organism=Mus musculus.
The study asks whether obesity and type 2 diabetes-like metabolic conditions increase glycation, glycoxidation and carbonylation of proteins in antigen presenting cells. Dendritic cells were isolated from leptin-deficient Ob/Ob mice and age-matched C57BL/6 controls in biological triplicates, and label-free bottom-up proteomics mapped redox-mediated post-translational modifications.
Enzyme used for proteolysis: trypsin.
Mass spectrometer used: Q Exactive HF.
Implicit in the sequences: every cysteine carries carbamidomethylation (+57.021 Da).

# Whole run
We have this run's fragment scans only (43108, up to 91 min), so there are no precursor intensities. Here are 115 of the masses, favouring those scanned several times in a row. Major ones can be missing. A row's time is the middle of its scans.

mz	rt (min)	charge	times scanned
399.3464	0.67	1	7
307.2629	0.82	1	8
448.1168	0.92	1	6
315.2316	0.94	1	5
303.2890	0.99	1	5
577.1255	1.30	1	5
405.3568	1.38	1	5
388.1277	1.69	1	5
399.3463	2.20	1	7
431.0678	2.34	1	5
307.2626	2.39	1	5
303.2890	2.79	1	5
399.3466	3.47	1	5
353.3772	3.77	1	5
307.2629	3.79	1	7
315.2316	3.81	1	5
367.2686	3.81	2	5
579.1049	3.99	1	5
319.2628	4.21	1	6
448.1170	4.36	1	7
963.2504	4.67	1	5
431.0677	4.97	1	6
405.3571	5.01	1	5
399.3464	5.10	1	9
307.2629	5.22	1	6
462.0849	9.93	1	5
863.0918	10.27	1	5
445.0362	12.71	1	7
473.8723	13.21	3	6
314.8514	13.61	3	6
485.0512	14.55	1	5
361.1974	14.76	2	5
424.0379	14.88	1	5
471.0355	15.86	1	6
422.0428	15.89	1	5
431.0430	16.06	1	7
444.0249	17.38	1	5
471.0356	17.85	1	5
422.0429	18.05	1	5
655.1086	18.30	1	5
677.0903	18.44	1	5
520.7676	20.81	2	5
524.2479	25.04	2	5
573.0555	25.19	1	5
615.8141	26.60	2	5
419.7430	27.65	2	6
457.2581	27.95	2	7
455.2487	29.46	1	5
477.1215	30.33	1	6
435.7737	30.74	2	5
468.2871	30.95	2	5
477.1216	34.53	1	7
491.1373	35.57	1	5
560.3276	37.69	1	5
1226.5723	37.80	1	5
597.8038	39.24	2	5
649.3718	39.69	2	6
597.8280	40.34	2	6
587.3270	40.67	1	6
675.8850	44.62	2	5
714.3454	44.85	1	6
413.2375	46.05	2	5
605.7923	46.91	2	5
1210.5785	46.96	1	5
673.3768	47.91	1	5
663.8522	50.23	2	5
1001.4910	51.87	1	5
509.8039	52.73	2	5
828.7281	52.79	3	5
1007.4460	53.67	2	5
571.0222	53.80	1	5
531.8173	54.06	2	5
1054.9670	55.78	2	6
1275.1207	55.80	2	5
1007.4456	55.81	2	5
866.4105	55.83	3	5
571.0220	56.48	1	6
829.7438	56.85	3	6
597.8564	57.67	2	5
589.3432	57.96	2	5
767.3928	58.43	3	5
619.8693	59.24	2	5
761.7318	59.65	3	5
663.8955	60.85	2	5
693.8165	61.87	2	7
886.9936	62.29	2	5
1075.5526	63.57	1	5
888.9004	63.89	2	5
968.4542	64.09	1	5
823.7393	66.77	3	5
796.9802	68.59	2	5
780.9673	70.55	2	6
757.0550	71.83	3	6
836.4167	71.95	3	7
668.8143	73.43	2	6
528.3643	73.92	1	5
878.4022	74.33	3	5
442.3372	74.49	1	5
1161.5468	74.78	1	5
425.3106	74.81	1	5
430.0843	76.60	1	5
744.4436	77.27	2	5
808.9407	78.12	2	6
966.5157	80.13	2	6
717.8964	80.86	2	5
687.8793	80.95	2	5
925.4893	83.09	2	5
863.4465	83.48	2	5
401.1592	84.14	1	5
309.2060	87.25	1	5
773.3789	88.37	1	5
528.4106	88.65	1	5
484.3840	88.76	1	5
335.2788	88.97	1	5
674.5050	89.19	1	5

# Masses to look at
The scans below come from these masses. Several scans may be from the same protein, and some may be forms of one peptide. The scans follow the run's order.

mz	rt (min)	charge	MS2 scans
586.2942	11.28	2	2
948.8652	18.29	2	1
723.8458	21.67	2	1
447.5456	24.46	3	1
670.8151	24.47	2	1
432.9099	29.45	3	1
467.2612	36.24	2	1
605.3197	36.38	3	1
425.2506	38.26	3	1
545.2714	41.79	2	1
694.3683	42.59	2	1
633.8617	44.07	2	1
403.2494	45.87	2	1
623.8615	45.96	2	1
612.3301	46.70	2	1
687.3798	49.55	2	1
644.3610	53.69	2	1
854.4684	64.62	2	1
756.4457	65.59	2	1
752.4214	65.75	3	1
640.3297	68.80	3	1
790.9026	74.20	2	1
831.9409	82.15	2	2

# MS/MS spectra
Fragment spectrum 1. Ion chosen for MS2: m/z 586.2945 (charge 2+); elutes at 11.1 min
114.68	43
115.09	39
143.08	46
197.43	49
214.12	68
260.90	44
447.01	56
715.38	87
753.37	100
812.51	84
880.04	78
Rank 1: AAAAGDGAAAAGAAR
Posterior probability: 60%
Alternatives: other (confidence 40%)
Assigned peaks: 115.09 is a2, 143.08 is b2, 214.12 is b3, 715.38 is y9

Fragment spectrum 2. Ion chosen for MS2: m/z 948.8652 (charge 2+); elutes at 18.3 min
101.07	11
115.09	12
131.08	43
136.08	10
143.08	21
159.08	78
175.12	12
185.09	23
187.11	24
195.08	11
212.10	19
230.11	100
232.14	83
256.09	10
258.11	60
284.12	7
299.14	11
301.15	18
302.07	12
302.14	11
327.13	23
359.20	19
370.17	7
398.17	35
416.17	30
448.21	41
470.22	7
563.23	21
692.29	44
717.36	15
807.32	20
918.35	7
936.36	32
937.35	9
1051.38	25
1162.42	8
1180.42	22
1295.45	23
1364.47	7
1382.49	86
Rank 1: SAAADVSDEDEDEDTDGR
Posterior probability: 99%
Assigned peaks: 115.09 is internal AA-CO, 131.08 is a2, 143.08 is internal AA, 159.08 is b2, 175.12 is y1, 187.11 is internal VS, 212.10 is b3-H2O, 230.11 is b3, 232.14 is y2, 258.11 is internal AAD, 301.15 is b4, 398.17 is b5-H2O, 416.17 is b5, 448.21 is y4, 563.23 is y5, 692.29 is y6, 807.32 is y7, 918.35 is y8-H2O, 936.36 is y8, 1051.38 is y9, 1162.42 is y10-H2O, 1180.42 is y10, 1295.45 is y11, 1364.47 is y12-H2O, 1382.49 is y12

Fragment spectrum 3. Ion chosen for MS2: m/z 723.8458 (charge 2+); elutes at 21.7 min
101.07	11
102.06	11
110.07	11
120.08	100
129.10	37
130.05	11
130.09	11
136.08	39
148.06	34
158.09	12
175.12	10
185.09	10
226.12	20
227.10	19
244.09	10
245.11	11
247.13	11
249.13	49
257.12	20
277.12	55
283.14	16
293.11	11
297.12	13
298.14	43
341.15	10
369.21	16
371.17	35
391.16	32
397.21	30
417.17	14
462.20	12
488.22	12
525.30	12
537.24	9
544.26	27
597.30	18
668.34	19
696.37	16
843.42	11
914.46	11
Rank 1: FENAAAGNKPEAVE
Posterior probability: 99%
Assigned peaks: 102.06 is imm E, 120.08 is imm F, 130.05 is y1-H2O, 148.06 is y1, 227.10 is internal PE, 244.09 is internal EN, 247.13 is y2, 249.13 is a2, 257.12 is internal NAA, 277.12 is b2, 298.14 is internal PEA, 391.16 is b3, 397.21 is internal PEAV, 462.20 is b4, 544.26 is y5, 843.42 is y8, 914.46 is y9

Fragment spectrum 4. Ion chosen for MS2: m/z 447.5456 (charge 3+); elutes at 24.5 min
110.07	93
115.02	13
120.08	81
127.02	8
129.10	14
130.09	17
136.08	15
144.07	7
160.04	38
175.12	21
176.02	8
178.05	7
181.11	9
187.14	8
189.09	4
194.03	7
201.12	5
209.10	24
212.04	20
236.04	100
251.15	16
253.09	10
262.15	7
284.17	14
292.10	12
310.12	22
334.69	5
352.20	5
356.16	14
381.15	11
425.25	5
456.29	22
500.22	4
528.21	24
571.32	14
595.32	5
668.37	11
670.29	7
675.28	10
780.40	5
Rank 1: TTLHAAAFGDHAE
Posterior probability: 70%
Alternatives: other (confidence 30%)
Assigned peaks: 110.07 is imm H, 120.08 is imm F, 310.12 is internal GDH, 352.20 is internal TLH, 356.16 is y3, 381.15 is internal GDHA, 528.21 is y5, 595.32 is b6, 675.28 is y6

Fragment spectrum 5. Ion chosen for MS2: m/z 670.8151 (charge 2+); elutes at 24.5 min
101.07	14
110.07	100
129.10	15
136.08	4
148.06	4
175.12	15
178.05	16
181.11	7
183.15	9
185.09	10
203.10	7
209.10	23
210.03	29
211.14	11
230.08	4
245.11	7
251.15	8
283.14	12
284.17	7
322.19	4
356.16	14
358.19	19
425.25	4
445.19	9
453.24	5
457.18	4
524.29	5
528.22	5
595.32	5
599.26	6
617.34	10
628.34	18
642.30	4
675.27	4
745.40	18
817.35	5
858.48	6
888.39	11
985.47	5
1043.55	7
Rank 1: TTLHAAAFGDHAE
Posterior probability: 99%
Assigned peaks: 110.07 is imm H, 148.06 is y1, 185.09 is b2-H2O, 203.10 is b2, 322.19 is internal LHA, 356.16 is y3, 425.25 is a4, 453.24 is b4, 457.18 is internal FGDH, 524.29 is b5, 595.32 is b6, 675.27 is y6, 817.35 is y8, 888.39 is y9, 985.47 is b10

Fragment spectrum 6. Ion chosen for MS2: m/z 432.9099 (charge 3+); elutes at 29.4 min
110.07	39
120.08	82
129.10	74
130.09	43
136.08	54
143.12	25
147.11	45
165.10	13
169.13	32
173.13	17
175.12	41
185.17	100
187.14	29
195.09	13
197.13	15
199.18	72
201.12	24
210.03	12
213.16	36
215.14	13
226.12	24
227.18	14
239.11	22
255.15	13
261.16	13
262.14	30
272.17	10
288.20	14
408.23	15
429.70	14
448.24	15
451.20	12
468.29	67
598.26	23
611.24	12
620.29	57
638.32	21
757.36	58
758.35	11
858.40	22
Rank 1: IVLLTHGDSVDK
Posterior probability: 99%
Assigned peaks: 110.07 is imm H, 129.10 is y1-H2O, 130.09 is y1-NH3, 147.11 is y1, 185.17 is a2, 213.16 is b2, 262.14 is y2, 429.70 is y8++, 448.24 is y4, 620.29 is y6, 858.40 is y8

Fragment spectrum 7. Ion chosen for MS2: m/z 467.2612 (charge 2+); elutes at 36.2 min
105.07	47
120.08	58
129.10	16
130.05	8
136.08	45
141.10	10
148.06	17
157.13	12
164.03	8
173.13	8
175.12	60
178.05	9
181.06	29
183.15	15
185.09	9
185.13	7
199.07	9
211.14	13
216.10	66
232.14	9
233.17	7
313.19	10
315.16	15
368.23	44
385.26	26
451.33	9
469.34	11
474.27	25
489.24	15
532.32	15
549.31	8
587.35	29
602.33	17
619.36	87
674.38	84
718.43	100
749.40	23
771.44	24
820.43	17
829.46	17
Rank 1: IAFLQGER
Posterior probability: 98%
Assigned peaks: 120.08 is imm F, 157.13 is a2, 175.12 is y1, 185.13 is b2, 489.24 is y4, 602.33 is y5, 749.40 is y6, 820.43 is y7
Probably mixed in: YPSLGLER [z=2] - 474.27 is y4, 587.35 is y5, 674.38 is y6, 771.44 is y7

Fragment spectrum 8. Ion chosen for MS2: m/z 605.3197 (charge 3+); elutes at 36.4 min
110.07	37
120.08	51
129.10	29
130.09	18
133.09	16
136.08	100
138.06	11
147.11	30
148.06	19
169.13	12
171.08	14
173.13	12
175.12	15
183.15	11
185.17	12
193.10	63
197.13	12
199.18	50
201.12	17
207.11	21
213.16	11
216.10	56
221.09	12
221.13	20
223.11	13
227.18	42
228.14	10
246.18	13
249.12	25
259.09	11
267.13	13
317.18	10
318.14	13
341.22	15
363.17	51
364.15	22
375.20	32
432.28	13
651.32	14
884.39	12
Rank 1: GYTPLHAAASN[+0.9840]GQISVVK
Posterior probability: 50%
Alternatives: other (confidence 50%)
Assigned peaks: 110.07 is imm H, 129.10 is y1-H2O, 130.09 is y1-NH3, 136.08 is imm Y, 147.11 is y1, 173.13 is y3++, 193.10 is a2, 221.09 is b2, 246.18 is y2, 432.28 is y4, 651.32 is b6-H2O

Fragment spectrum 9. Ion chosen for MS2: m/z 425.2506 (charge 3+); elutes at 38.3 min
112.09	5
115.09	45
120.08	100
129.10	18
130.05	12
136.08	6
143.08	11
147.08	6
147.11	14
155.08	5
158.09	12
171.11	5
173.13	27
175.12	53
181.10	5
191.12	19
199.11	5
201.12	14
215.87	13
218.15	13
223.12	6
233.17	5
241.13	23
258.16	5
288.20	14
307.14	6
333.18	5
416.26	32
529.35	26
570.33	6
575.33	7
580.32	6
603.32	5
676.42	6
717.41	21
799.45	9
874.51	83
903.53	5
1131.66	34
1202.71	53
Rank 1: AATRPTFLQLR
Posterior probability: 99%
Assigned peaks: 112.09 is imm R-NH3, 115.09 is a2, 120.08 is imm F, 143.08 is b2, 158.09 is y1-NH3, 171.11 is internal PT-CO, 175.12 is y1, 181.10 is internal PT-H2O, 199.11 is internal PT, 258.16 is internal TR, 288.20 is y2, 416.26 is y3, 529.35 is y4, 580.32 is b6-H2O, 676.42 is y5, 874.51 is y7, 1131.66 is y9, 1202.71 is y10

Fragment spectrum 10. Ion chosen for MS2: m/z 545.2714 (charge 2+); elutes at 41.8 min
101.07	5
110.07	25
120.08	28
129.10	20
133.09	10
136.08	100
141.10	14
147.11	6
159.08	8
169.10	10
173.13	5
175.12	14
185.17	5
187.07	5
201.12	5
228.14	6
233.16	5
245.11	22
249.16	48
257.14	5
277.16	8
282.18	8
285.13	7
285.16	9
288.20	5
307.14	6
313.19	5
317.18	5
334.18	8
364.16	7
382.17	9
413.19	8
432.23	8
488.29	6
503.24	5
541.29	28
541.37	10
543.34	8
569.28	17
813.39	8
Rank 1: LYGVQFHPE
Posterior probability: 40%
Alternatives: other (confidence 60%)
Assigned peaks: 101.07 is imm Q, 110.07 is imm H, 120.08 is imm F, 136.08 is imm Y, 228.14 is internal VQ, 245.11 is y2, 249.16 is a2, 277.16 is b2, 285.16 is internal GVQ, 334.18 is b3, 364.16 is y3-H2O, 382.17 is y3, 413.19 is internal QFH, 432.23 is internal GVQF, 813.39 is y7

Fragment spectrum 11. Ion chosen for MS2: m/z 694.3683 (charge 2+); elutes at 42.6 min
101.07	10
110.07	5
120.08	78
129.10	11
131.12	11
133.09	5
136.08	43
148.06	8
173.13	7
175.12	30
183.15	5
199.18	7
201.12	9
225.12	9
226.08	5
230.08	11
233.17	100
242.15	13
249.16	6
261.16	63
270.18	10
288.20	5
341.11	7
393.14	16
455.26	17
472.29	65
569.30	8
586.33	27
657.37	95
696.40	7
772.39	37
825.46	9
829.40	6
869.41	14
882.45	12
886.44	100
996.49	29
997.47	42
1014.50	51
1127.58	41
Rank 1: FLLQNDANPSIR
Posterior probability: 99%
Assigned peaks: 101.07 is imm Q, 120.08 is imm F, 173.13 is internal SI-CO, 175.12 is y1, 201.12 is internal SI, 230.08 is internal ND, 233.17 is a2, 242.15 is internal LQ, 261.16 is b2, 288.20 is y2, 455.26 is y4-NH3, 472.29 is y4, 586.33 is y5, 657.37 is y6, 772.39 is y7, 869.41 is y8-NH3, 886.44 is y8, 997.47 is y9-NH3, 1014.50 is y9, 1127.58 is y10

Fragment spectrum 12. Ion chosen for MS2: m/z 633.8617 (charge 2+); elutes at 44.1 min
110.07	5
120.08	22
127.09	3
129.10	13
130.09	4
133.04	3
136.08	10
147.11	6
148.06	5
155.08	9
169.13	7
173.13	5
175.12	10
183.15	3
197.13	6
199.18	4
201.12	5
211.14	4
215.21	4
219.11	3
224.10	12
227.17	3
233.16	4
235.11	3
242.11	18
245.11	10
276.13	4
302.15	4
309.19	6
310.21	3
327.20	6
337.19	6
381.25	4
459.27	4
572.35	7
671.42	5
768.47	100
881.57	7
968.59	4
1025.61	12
Rank 1: GSPGSLPVLAAAAR
Posterior probability: 98%
Assigned peaks: 127.09 is internal PG-CO, 155.08 is internal PG, 169.13 is internal PV-CO, 173.13 is internal SL-CO, 175.12 is y1, 183.15 is internal LP-CO, 197.13 is internal PV, 201.12 is internal SL, 211.14 is internal LP, 224.10 is b3-H2O, 242.11 is b3, 327.20 is internal LAAA, 381.25 is internal PVLA, 459.27 is y5, 572.35 is y6, 671.42 is y7, 768.47 is y8, 881.57 is y9, 968.59 is y10, 1025.61 is y11

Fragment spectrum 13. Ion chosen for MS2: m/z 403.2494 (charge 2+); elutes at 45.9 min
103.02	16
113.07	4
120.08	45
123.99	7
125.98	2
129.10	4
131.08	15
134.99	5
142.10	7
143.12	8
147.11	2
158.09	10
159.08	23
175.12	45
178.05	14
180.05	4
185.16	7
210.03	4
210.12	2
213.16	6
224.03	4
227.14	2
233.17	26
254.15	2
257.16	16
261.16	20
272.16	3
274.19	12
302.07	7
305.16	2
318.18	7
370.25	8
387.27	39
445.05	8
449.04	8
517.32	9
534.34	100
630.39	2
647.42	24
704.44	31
Rank 1: TGLFLVR
Posterior probability: 99%
Assigned peaks: 120.08 is imm F, 131.08 is a2, 158.09 is y1-NH3, 159.08 is b2, 175.12 is y1, 185.16 is internal LV-CO, 213.16 is internal LV, 233.17 is internal LF-CO, 254.15 is b3-H2O, 257.16 is y2-NH3, 261.16 is internal LF, 272.16 is b3, 274.19 is y2, 318.18 is internal GLF, 370.25 is y3-NH3, 387.27 is y3, 517.32 is y4-NH3, 534.34 is y4, 630.39 is y5-NH3, 647.42 is y5, 704.44 is y6

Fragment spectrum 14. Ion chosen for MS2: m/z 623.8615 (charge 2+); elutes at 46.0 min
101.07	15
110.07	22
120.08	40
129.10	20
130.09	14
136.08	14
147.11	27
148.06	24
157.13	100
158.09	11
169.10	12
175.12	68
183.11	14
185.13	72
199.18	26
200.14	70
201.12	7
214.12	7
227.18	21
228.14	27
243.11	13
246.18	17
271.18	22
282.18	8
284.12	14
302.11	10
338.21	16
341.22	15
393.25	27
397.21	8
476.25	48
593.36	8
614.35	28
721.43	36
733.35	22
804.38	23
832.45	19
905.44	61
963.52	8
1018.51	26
Rank 1: ALVNQGASIFVK
Posterior probability: 99%
Assigned peaks: 101.07 is imm Q, 120.08 is imm F, 129.10 is y1-H2O, 130.09 is y1-NH3, 147.11 is y1, 157.13 is a2, 185.13 is b2, 246.18 is y2, 393.25 is y3, 593.36 is y5, 721.43 is y7, 963.52 is y9

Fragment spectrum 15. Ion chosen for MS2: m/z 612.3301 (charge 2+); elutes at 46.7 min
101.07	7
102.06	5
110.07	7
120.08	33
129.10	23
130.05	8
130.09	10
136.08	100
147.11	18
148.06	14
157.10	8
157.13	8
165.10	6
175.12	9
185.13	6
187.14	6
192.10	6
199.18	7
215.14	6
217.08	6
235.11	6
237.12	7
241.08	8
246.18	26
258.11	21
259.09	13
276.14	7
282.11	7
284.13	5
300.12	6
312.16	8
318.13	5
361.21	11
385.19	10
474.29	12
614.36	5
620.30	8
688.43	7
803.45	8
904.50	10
Rank 1: VGYTDTILDVK
Posterior probability: 99%
Assigned peaks: 129.10 is a2, 130.09 is y1-NH3, 136.08 is imm Y, 147.11 is y1, 157.10 is b2, 187.14 is internal TI-CO, 215.14 is internal TI, 217.08 is internal TD, 246.18 is y2, 361.21 is y3, 474.29 is y4, 688.43 is y6, 803.45 is y7, 904.50 is y8

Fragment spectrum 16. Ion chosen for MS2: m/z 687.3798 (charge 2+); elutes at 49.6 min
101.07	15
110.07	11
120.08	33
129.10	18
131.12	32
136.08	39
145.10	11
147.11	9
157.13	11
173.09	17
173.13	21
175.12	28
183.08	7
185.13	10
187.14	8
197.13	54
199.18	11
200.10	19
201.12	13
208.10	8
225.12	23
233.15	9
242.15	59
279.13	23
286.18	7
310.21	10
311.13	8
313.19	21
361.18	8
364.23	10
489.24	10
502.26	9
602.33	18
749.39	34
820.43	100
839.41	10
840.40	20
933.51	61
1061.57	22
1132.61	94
Compared with scan 7, this peptide measures about 440.24 Da heavier. Shared peaks include that scan's y1, y4, y5, y6 and y7.
Rank 1: LQAQIAFLQGER
Posterior probability: 99%
Assigned peaks: 101.07 is imm Q, 120.08 is imm F, 157.13 is internal IA-CO, 175.12 is y1, 185.13 is internal IA, 200.10 is internal QA, 225.12 is b2-NH3, 242.15 is b2, 313.19 is b3, 361.18 is y3, 489.24 is y4, 602.33 is y5, 749.39 is y6, 820.43 is y7, 933.51 is y8, 1061.57 is y9, 1132.61 is y10

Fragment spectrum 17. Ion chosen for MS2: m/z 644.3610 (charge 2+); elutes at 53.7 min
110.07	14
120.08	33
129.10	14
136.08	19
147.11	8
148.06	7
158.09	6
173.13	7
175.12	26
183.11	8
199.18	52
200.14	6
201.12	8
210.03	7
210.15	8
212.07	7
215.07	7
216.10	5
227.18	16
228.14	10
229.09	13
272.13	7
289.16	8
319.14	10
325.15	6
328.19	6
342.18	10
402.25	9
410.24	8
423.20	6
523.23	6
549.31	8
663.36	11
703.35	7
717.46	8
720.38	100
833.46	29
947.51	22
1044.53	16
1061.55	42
Rank 1: LLNNLGNFINR
Posterior probability: 99%
Assigned peaks: 120.08 is imm F, 158.09 is y1-NH3, 175.12 is y1, 199.18 is a2, 200.14 is internal LN-CO, 227.18 is b2, 228.14 is internal LN, 229.09 is internal NN, 272.13 is y2-NH3, 289.16 is y2, 319.14 is internal GNF, 342.18 is internal LNN, 402.25 is y3, 549.31 is y4, 663.36 is y5, 703.35 is y6-NH3, 720.38 is y6, 833.46 is y7, 947.51 is y8, 1044.53 is y9-NH3, 1061.55 is y9

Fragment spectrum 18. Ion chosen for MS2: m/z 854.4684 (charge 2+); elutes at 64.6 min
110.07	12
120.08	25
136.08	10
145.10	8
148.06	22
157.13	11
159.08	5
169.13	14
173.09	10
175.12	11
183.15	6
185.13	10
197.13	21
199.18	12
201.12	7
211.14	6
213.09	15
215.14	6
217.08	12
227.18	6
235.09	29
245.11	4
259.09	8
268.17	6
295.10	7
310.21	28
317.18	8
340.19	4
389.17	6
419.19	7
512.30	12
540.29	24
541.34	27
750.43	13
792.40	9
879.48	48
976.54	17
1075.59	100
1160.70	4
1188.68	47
Rank 1: ALAFHPIEPVLITASE
Posterior probability: 99%
Assigned peaks: 110.07 is imm H, 120.08 is imm F, 145.10 is internal TA-CO, 148.06 is y1, 157.13 is a2, 159.08 is internal AS, 169.13 is internal PV-CO, 173.09 is internal TA, 183.15 is internal PI-CO, 185.13 is b2, 197.13 is internal PV, 199.18 is internal LI-CO, 211.14 is internal PI, 215.14 is internal IT, 217.08 is y2-H2O, 227.18 is internal LI, 235.09 is y2, 310.21 is internal PVL, 340.19 is internal PIE, 389.17 is y4-H2O, 512.30 is a5, 540.29 is b5, 750.43 is b7, 879.48 is b8, 976.54 is b9, 1075.59 is b10, 1188.68 is b11

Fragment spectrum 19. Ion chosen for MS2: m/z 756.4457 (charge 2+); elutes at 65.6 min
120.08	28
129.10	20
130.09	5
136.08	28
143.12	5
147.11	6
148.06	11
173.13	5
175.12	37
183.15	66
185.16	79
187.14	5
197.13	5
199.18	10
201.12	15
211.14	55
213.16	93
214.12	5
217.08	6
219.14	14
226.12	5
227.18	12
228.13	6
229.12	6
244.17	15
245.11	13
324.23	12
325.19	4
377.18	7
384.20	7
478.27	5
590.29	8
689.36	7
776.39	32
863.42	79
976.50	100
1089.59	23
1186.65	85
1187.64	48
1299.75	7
Rank 1: VIIPLLSSVNVSDR
Posterior probability: 99%
Assigned peaks: 173.13 is internal LS-CO, 175.12 is y1, 183.15 is internal IP-CO, 185.16 is a2, 199.18 is internal II-CO, 201.12 is internal LS, 211.14 is internal IP, 213.16 is b2, 214.12 is internal VN, 227.18 is internal II, 324.23 is internal IIP, 377.18 is y3, 590.29 is y5, 689.36 is y6, 776.39 is y7, 863.42 is y8, 976.50 is y9, 1089.59 is y10, 1186.65 is y11

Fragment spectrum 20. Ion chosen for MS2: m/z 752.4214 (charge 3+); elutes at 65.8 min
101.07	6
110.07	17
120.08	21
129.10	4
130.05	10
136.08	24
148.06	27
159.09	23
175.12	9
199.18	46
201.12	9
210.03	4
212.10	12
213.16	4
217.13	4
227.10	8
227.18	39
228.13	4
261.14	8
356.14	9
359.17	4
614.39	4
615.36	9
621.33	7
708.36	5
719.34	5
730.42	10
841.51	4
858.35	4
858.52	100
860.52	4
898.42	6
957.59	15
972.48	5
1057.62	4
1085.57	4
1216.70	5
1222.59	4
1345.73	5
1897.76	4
Rank 1: LLISTVGPEECVVPFLTRPK
Posterior probability: 90%
Assigned peaks: 120.08 is imm F, 129.10 is y1-H2O, 199.18 is a2, 201.12 is internal IS, 227.10 is internal PE, 227.18 is b2, 356.14 is internal PEE, 614.39 is y5, 615.36 is internal PFLTR, 858.52 is y7, 957.59 is y8, 1216.70 is y10, 1345.73 is y11

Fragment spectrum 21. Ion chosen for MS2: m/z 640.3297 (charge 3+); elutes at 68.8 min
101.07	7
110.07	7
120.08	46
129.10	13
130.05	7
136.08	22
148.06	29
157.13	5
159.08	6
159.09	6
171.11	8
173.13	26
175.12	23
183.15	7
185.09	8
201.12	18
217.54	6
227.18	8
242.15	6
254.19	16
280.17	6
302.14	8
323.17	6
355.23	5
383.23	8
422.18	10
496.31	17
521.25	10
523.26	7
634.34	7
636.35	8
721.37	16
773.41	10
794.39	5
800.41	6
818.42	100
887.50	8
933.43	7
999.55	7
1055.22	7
Rank 1: SCASLLLGAIDPSIVSCR
Posterior probability: 90%
Assigned peaks: 175.12 is y1, 242.15 is internal LGA, 355.23 is internal LLGA, 422.18 is y3, 521.25 is y4, 634.34 is y5, 721.37 is y6, 800.41 is y7-H2O, 818.42 is y7, 933.43 is y8

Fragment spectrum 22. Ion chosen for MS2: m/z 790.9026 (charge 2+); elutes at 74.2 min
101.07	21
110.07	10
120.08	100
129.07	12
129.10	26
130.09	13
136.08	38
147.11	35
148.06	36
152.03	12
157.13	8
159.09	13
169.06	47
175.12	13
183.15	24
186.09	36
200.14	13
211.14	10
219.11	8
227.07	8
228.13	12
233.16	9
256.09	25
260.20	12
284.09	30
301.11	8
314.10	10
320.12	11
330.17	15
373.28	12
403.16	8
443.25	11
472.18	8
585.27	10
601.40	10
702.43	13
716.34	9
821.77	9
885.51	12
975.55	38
Rank 1: GQDSAFSWTDLLIK
Posterior probability: 99%
Assigned peaks: 101.07 is imm Q, 120.08 is imm F, 129.10 is y1-H2O, 130.09 is y1-NH3, 147.11 is y1, 159.09 is imm W, 169.06 is b2-NH3, 186.09 is b2, 219.11 is internal AF, 260.20 is y2, 284.09 is b3-NH3, 301.11 is b3, 330.17 is internal TDL, 373.28 is y3, 403.16 is internal WTD, 443.25 is internal TDLL, 601.40 is y5, 702.43 is y6, 975.55 is y8

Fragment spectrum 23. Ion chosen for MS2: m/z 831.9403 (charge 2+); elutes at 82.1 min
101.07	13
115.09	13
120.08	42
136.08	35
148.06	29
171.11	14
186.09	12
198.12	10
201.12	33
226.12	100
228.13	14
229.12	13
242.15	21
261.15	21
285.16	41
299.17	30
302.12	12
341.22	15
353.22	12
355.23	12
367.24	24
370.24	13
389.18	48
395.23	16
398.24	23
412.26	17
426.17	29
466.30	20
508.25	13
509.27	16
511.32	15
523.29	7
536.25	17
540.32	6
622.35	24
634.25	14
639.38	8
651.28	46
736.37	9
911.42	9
Rank 1: VANLLQIPQYFDLE
Posterior probability: 99%
Assigned peaks: 101.07 is imm Q, 120.08 is imm F, 136.08 is imm Y, 148.06 is y1, 171.11 is b2, 261.15 is y2, 285.16 is b3, 299.17 is internal ANL, 341.22 is internal NLL, 355.23 is internal LLQ, 370.24 is a4, 389.18 is internal PQY, 398.24 is b4, 412.26 is internal ANLL, 426.17 is internal YFD, 511.32 is b5, 536.25 is internal PQYF, 622.35 is b6-NH3, 639.38 is b6, 911.42 is y7

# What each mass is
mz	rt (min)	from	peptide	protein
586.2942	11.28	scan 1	AAAAGDGAAAAGAAR (uncertain)	Strn, if the peptide is right
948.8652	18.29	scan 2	SAAADVSDEDEDEDTDGR	Strn
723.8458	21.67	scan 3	FENAAAGNKPEAVE	Arpc2
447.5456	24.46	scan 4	TTLHAAAFGDHAE (uncertain)	Ankrd44, if the peptide is right
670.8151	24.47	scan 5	TTLHAAAFGDHAE	Ankrd44
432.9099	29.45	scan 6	IVLLTHGDSVDK	Gmps
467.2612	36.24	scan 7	IAFLQGER	Strn (or a close relative)
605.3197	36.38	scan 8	GYTPLHAAASN[+0.9840]GQISVVK (only a guess)	Ankrd44, if the peptide is right
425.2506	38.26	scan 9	AATRPTFLQLR	Csk
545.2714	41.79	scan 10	LYGVQFHPE (only a guess)	Gmps, if the peptide is right
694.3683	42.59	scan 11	FLLQNDANPSIR	Ankrd44
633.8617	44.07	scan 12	GSPGSLPVLAAAAR	Mars1
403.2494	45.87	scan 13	TGLFLVR	Csk
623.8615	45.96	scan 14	ALVNQGASIFVK	Ankrd44
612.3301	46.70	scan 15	VGYTDTILDVK	Strn
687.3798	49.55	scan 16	LQAQIAFLQGER	Strn
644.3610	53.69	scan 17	LLNNLGNFINR	Mars1
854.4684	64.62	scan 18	ALAFHPIEPVLITASE	Strn
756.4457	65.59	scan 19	VIIPLLSSVNVSDR	Ankrd44
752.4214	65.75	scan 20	LLISTVGPEECVVPFLTRPK	Mars1
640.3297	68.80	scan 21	SCASLLLGAIDPSIVSCR	Ankrd44
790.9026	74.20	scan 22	GQDSAFSWTDLLIK	Mars1
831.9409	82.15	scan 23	VANLLQIPQYFDLE	Stag1

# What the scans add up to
- Scans 2, 7, 15, 16 and 18: 5 peptides of Striatin (Strn, O55106). These scans cover residues 77-88, 169-179, 239-256 and 468-483 of its 780 residues. 1 of the peptides could also come from a close relative. Scan 1 may belong here too.
- Scans 5, 11, 14, 19 and 21: 5 peptides of Serine/threonine-protein phosphatase 6 regulatory ankyrin repeat subunit B (Ankrd44, B2RXR6). These scans cover residues 125-138, 517-528, 618-629, 818-835 and 841-853 of its 993 residues. Scans 4 and 8 may belong here too.
- Scans 9 and 13: 2 peptides of Tyrosine-protein kinase CSK (Csk, P41241). These scans cover residues 101-107 and 427-437 of its 450 residues.
- Scans 12, 17, 20 and 22: 4 peptides of Methionine--tRNA ligase, cytoplasmic (Mars1, Q68FL6). These scans cover residues 8-21, 28-47, 630-643 and 648-658 of its 902 residues.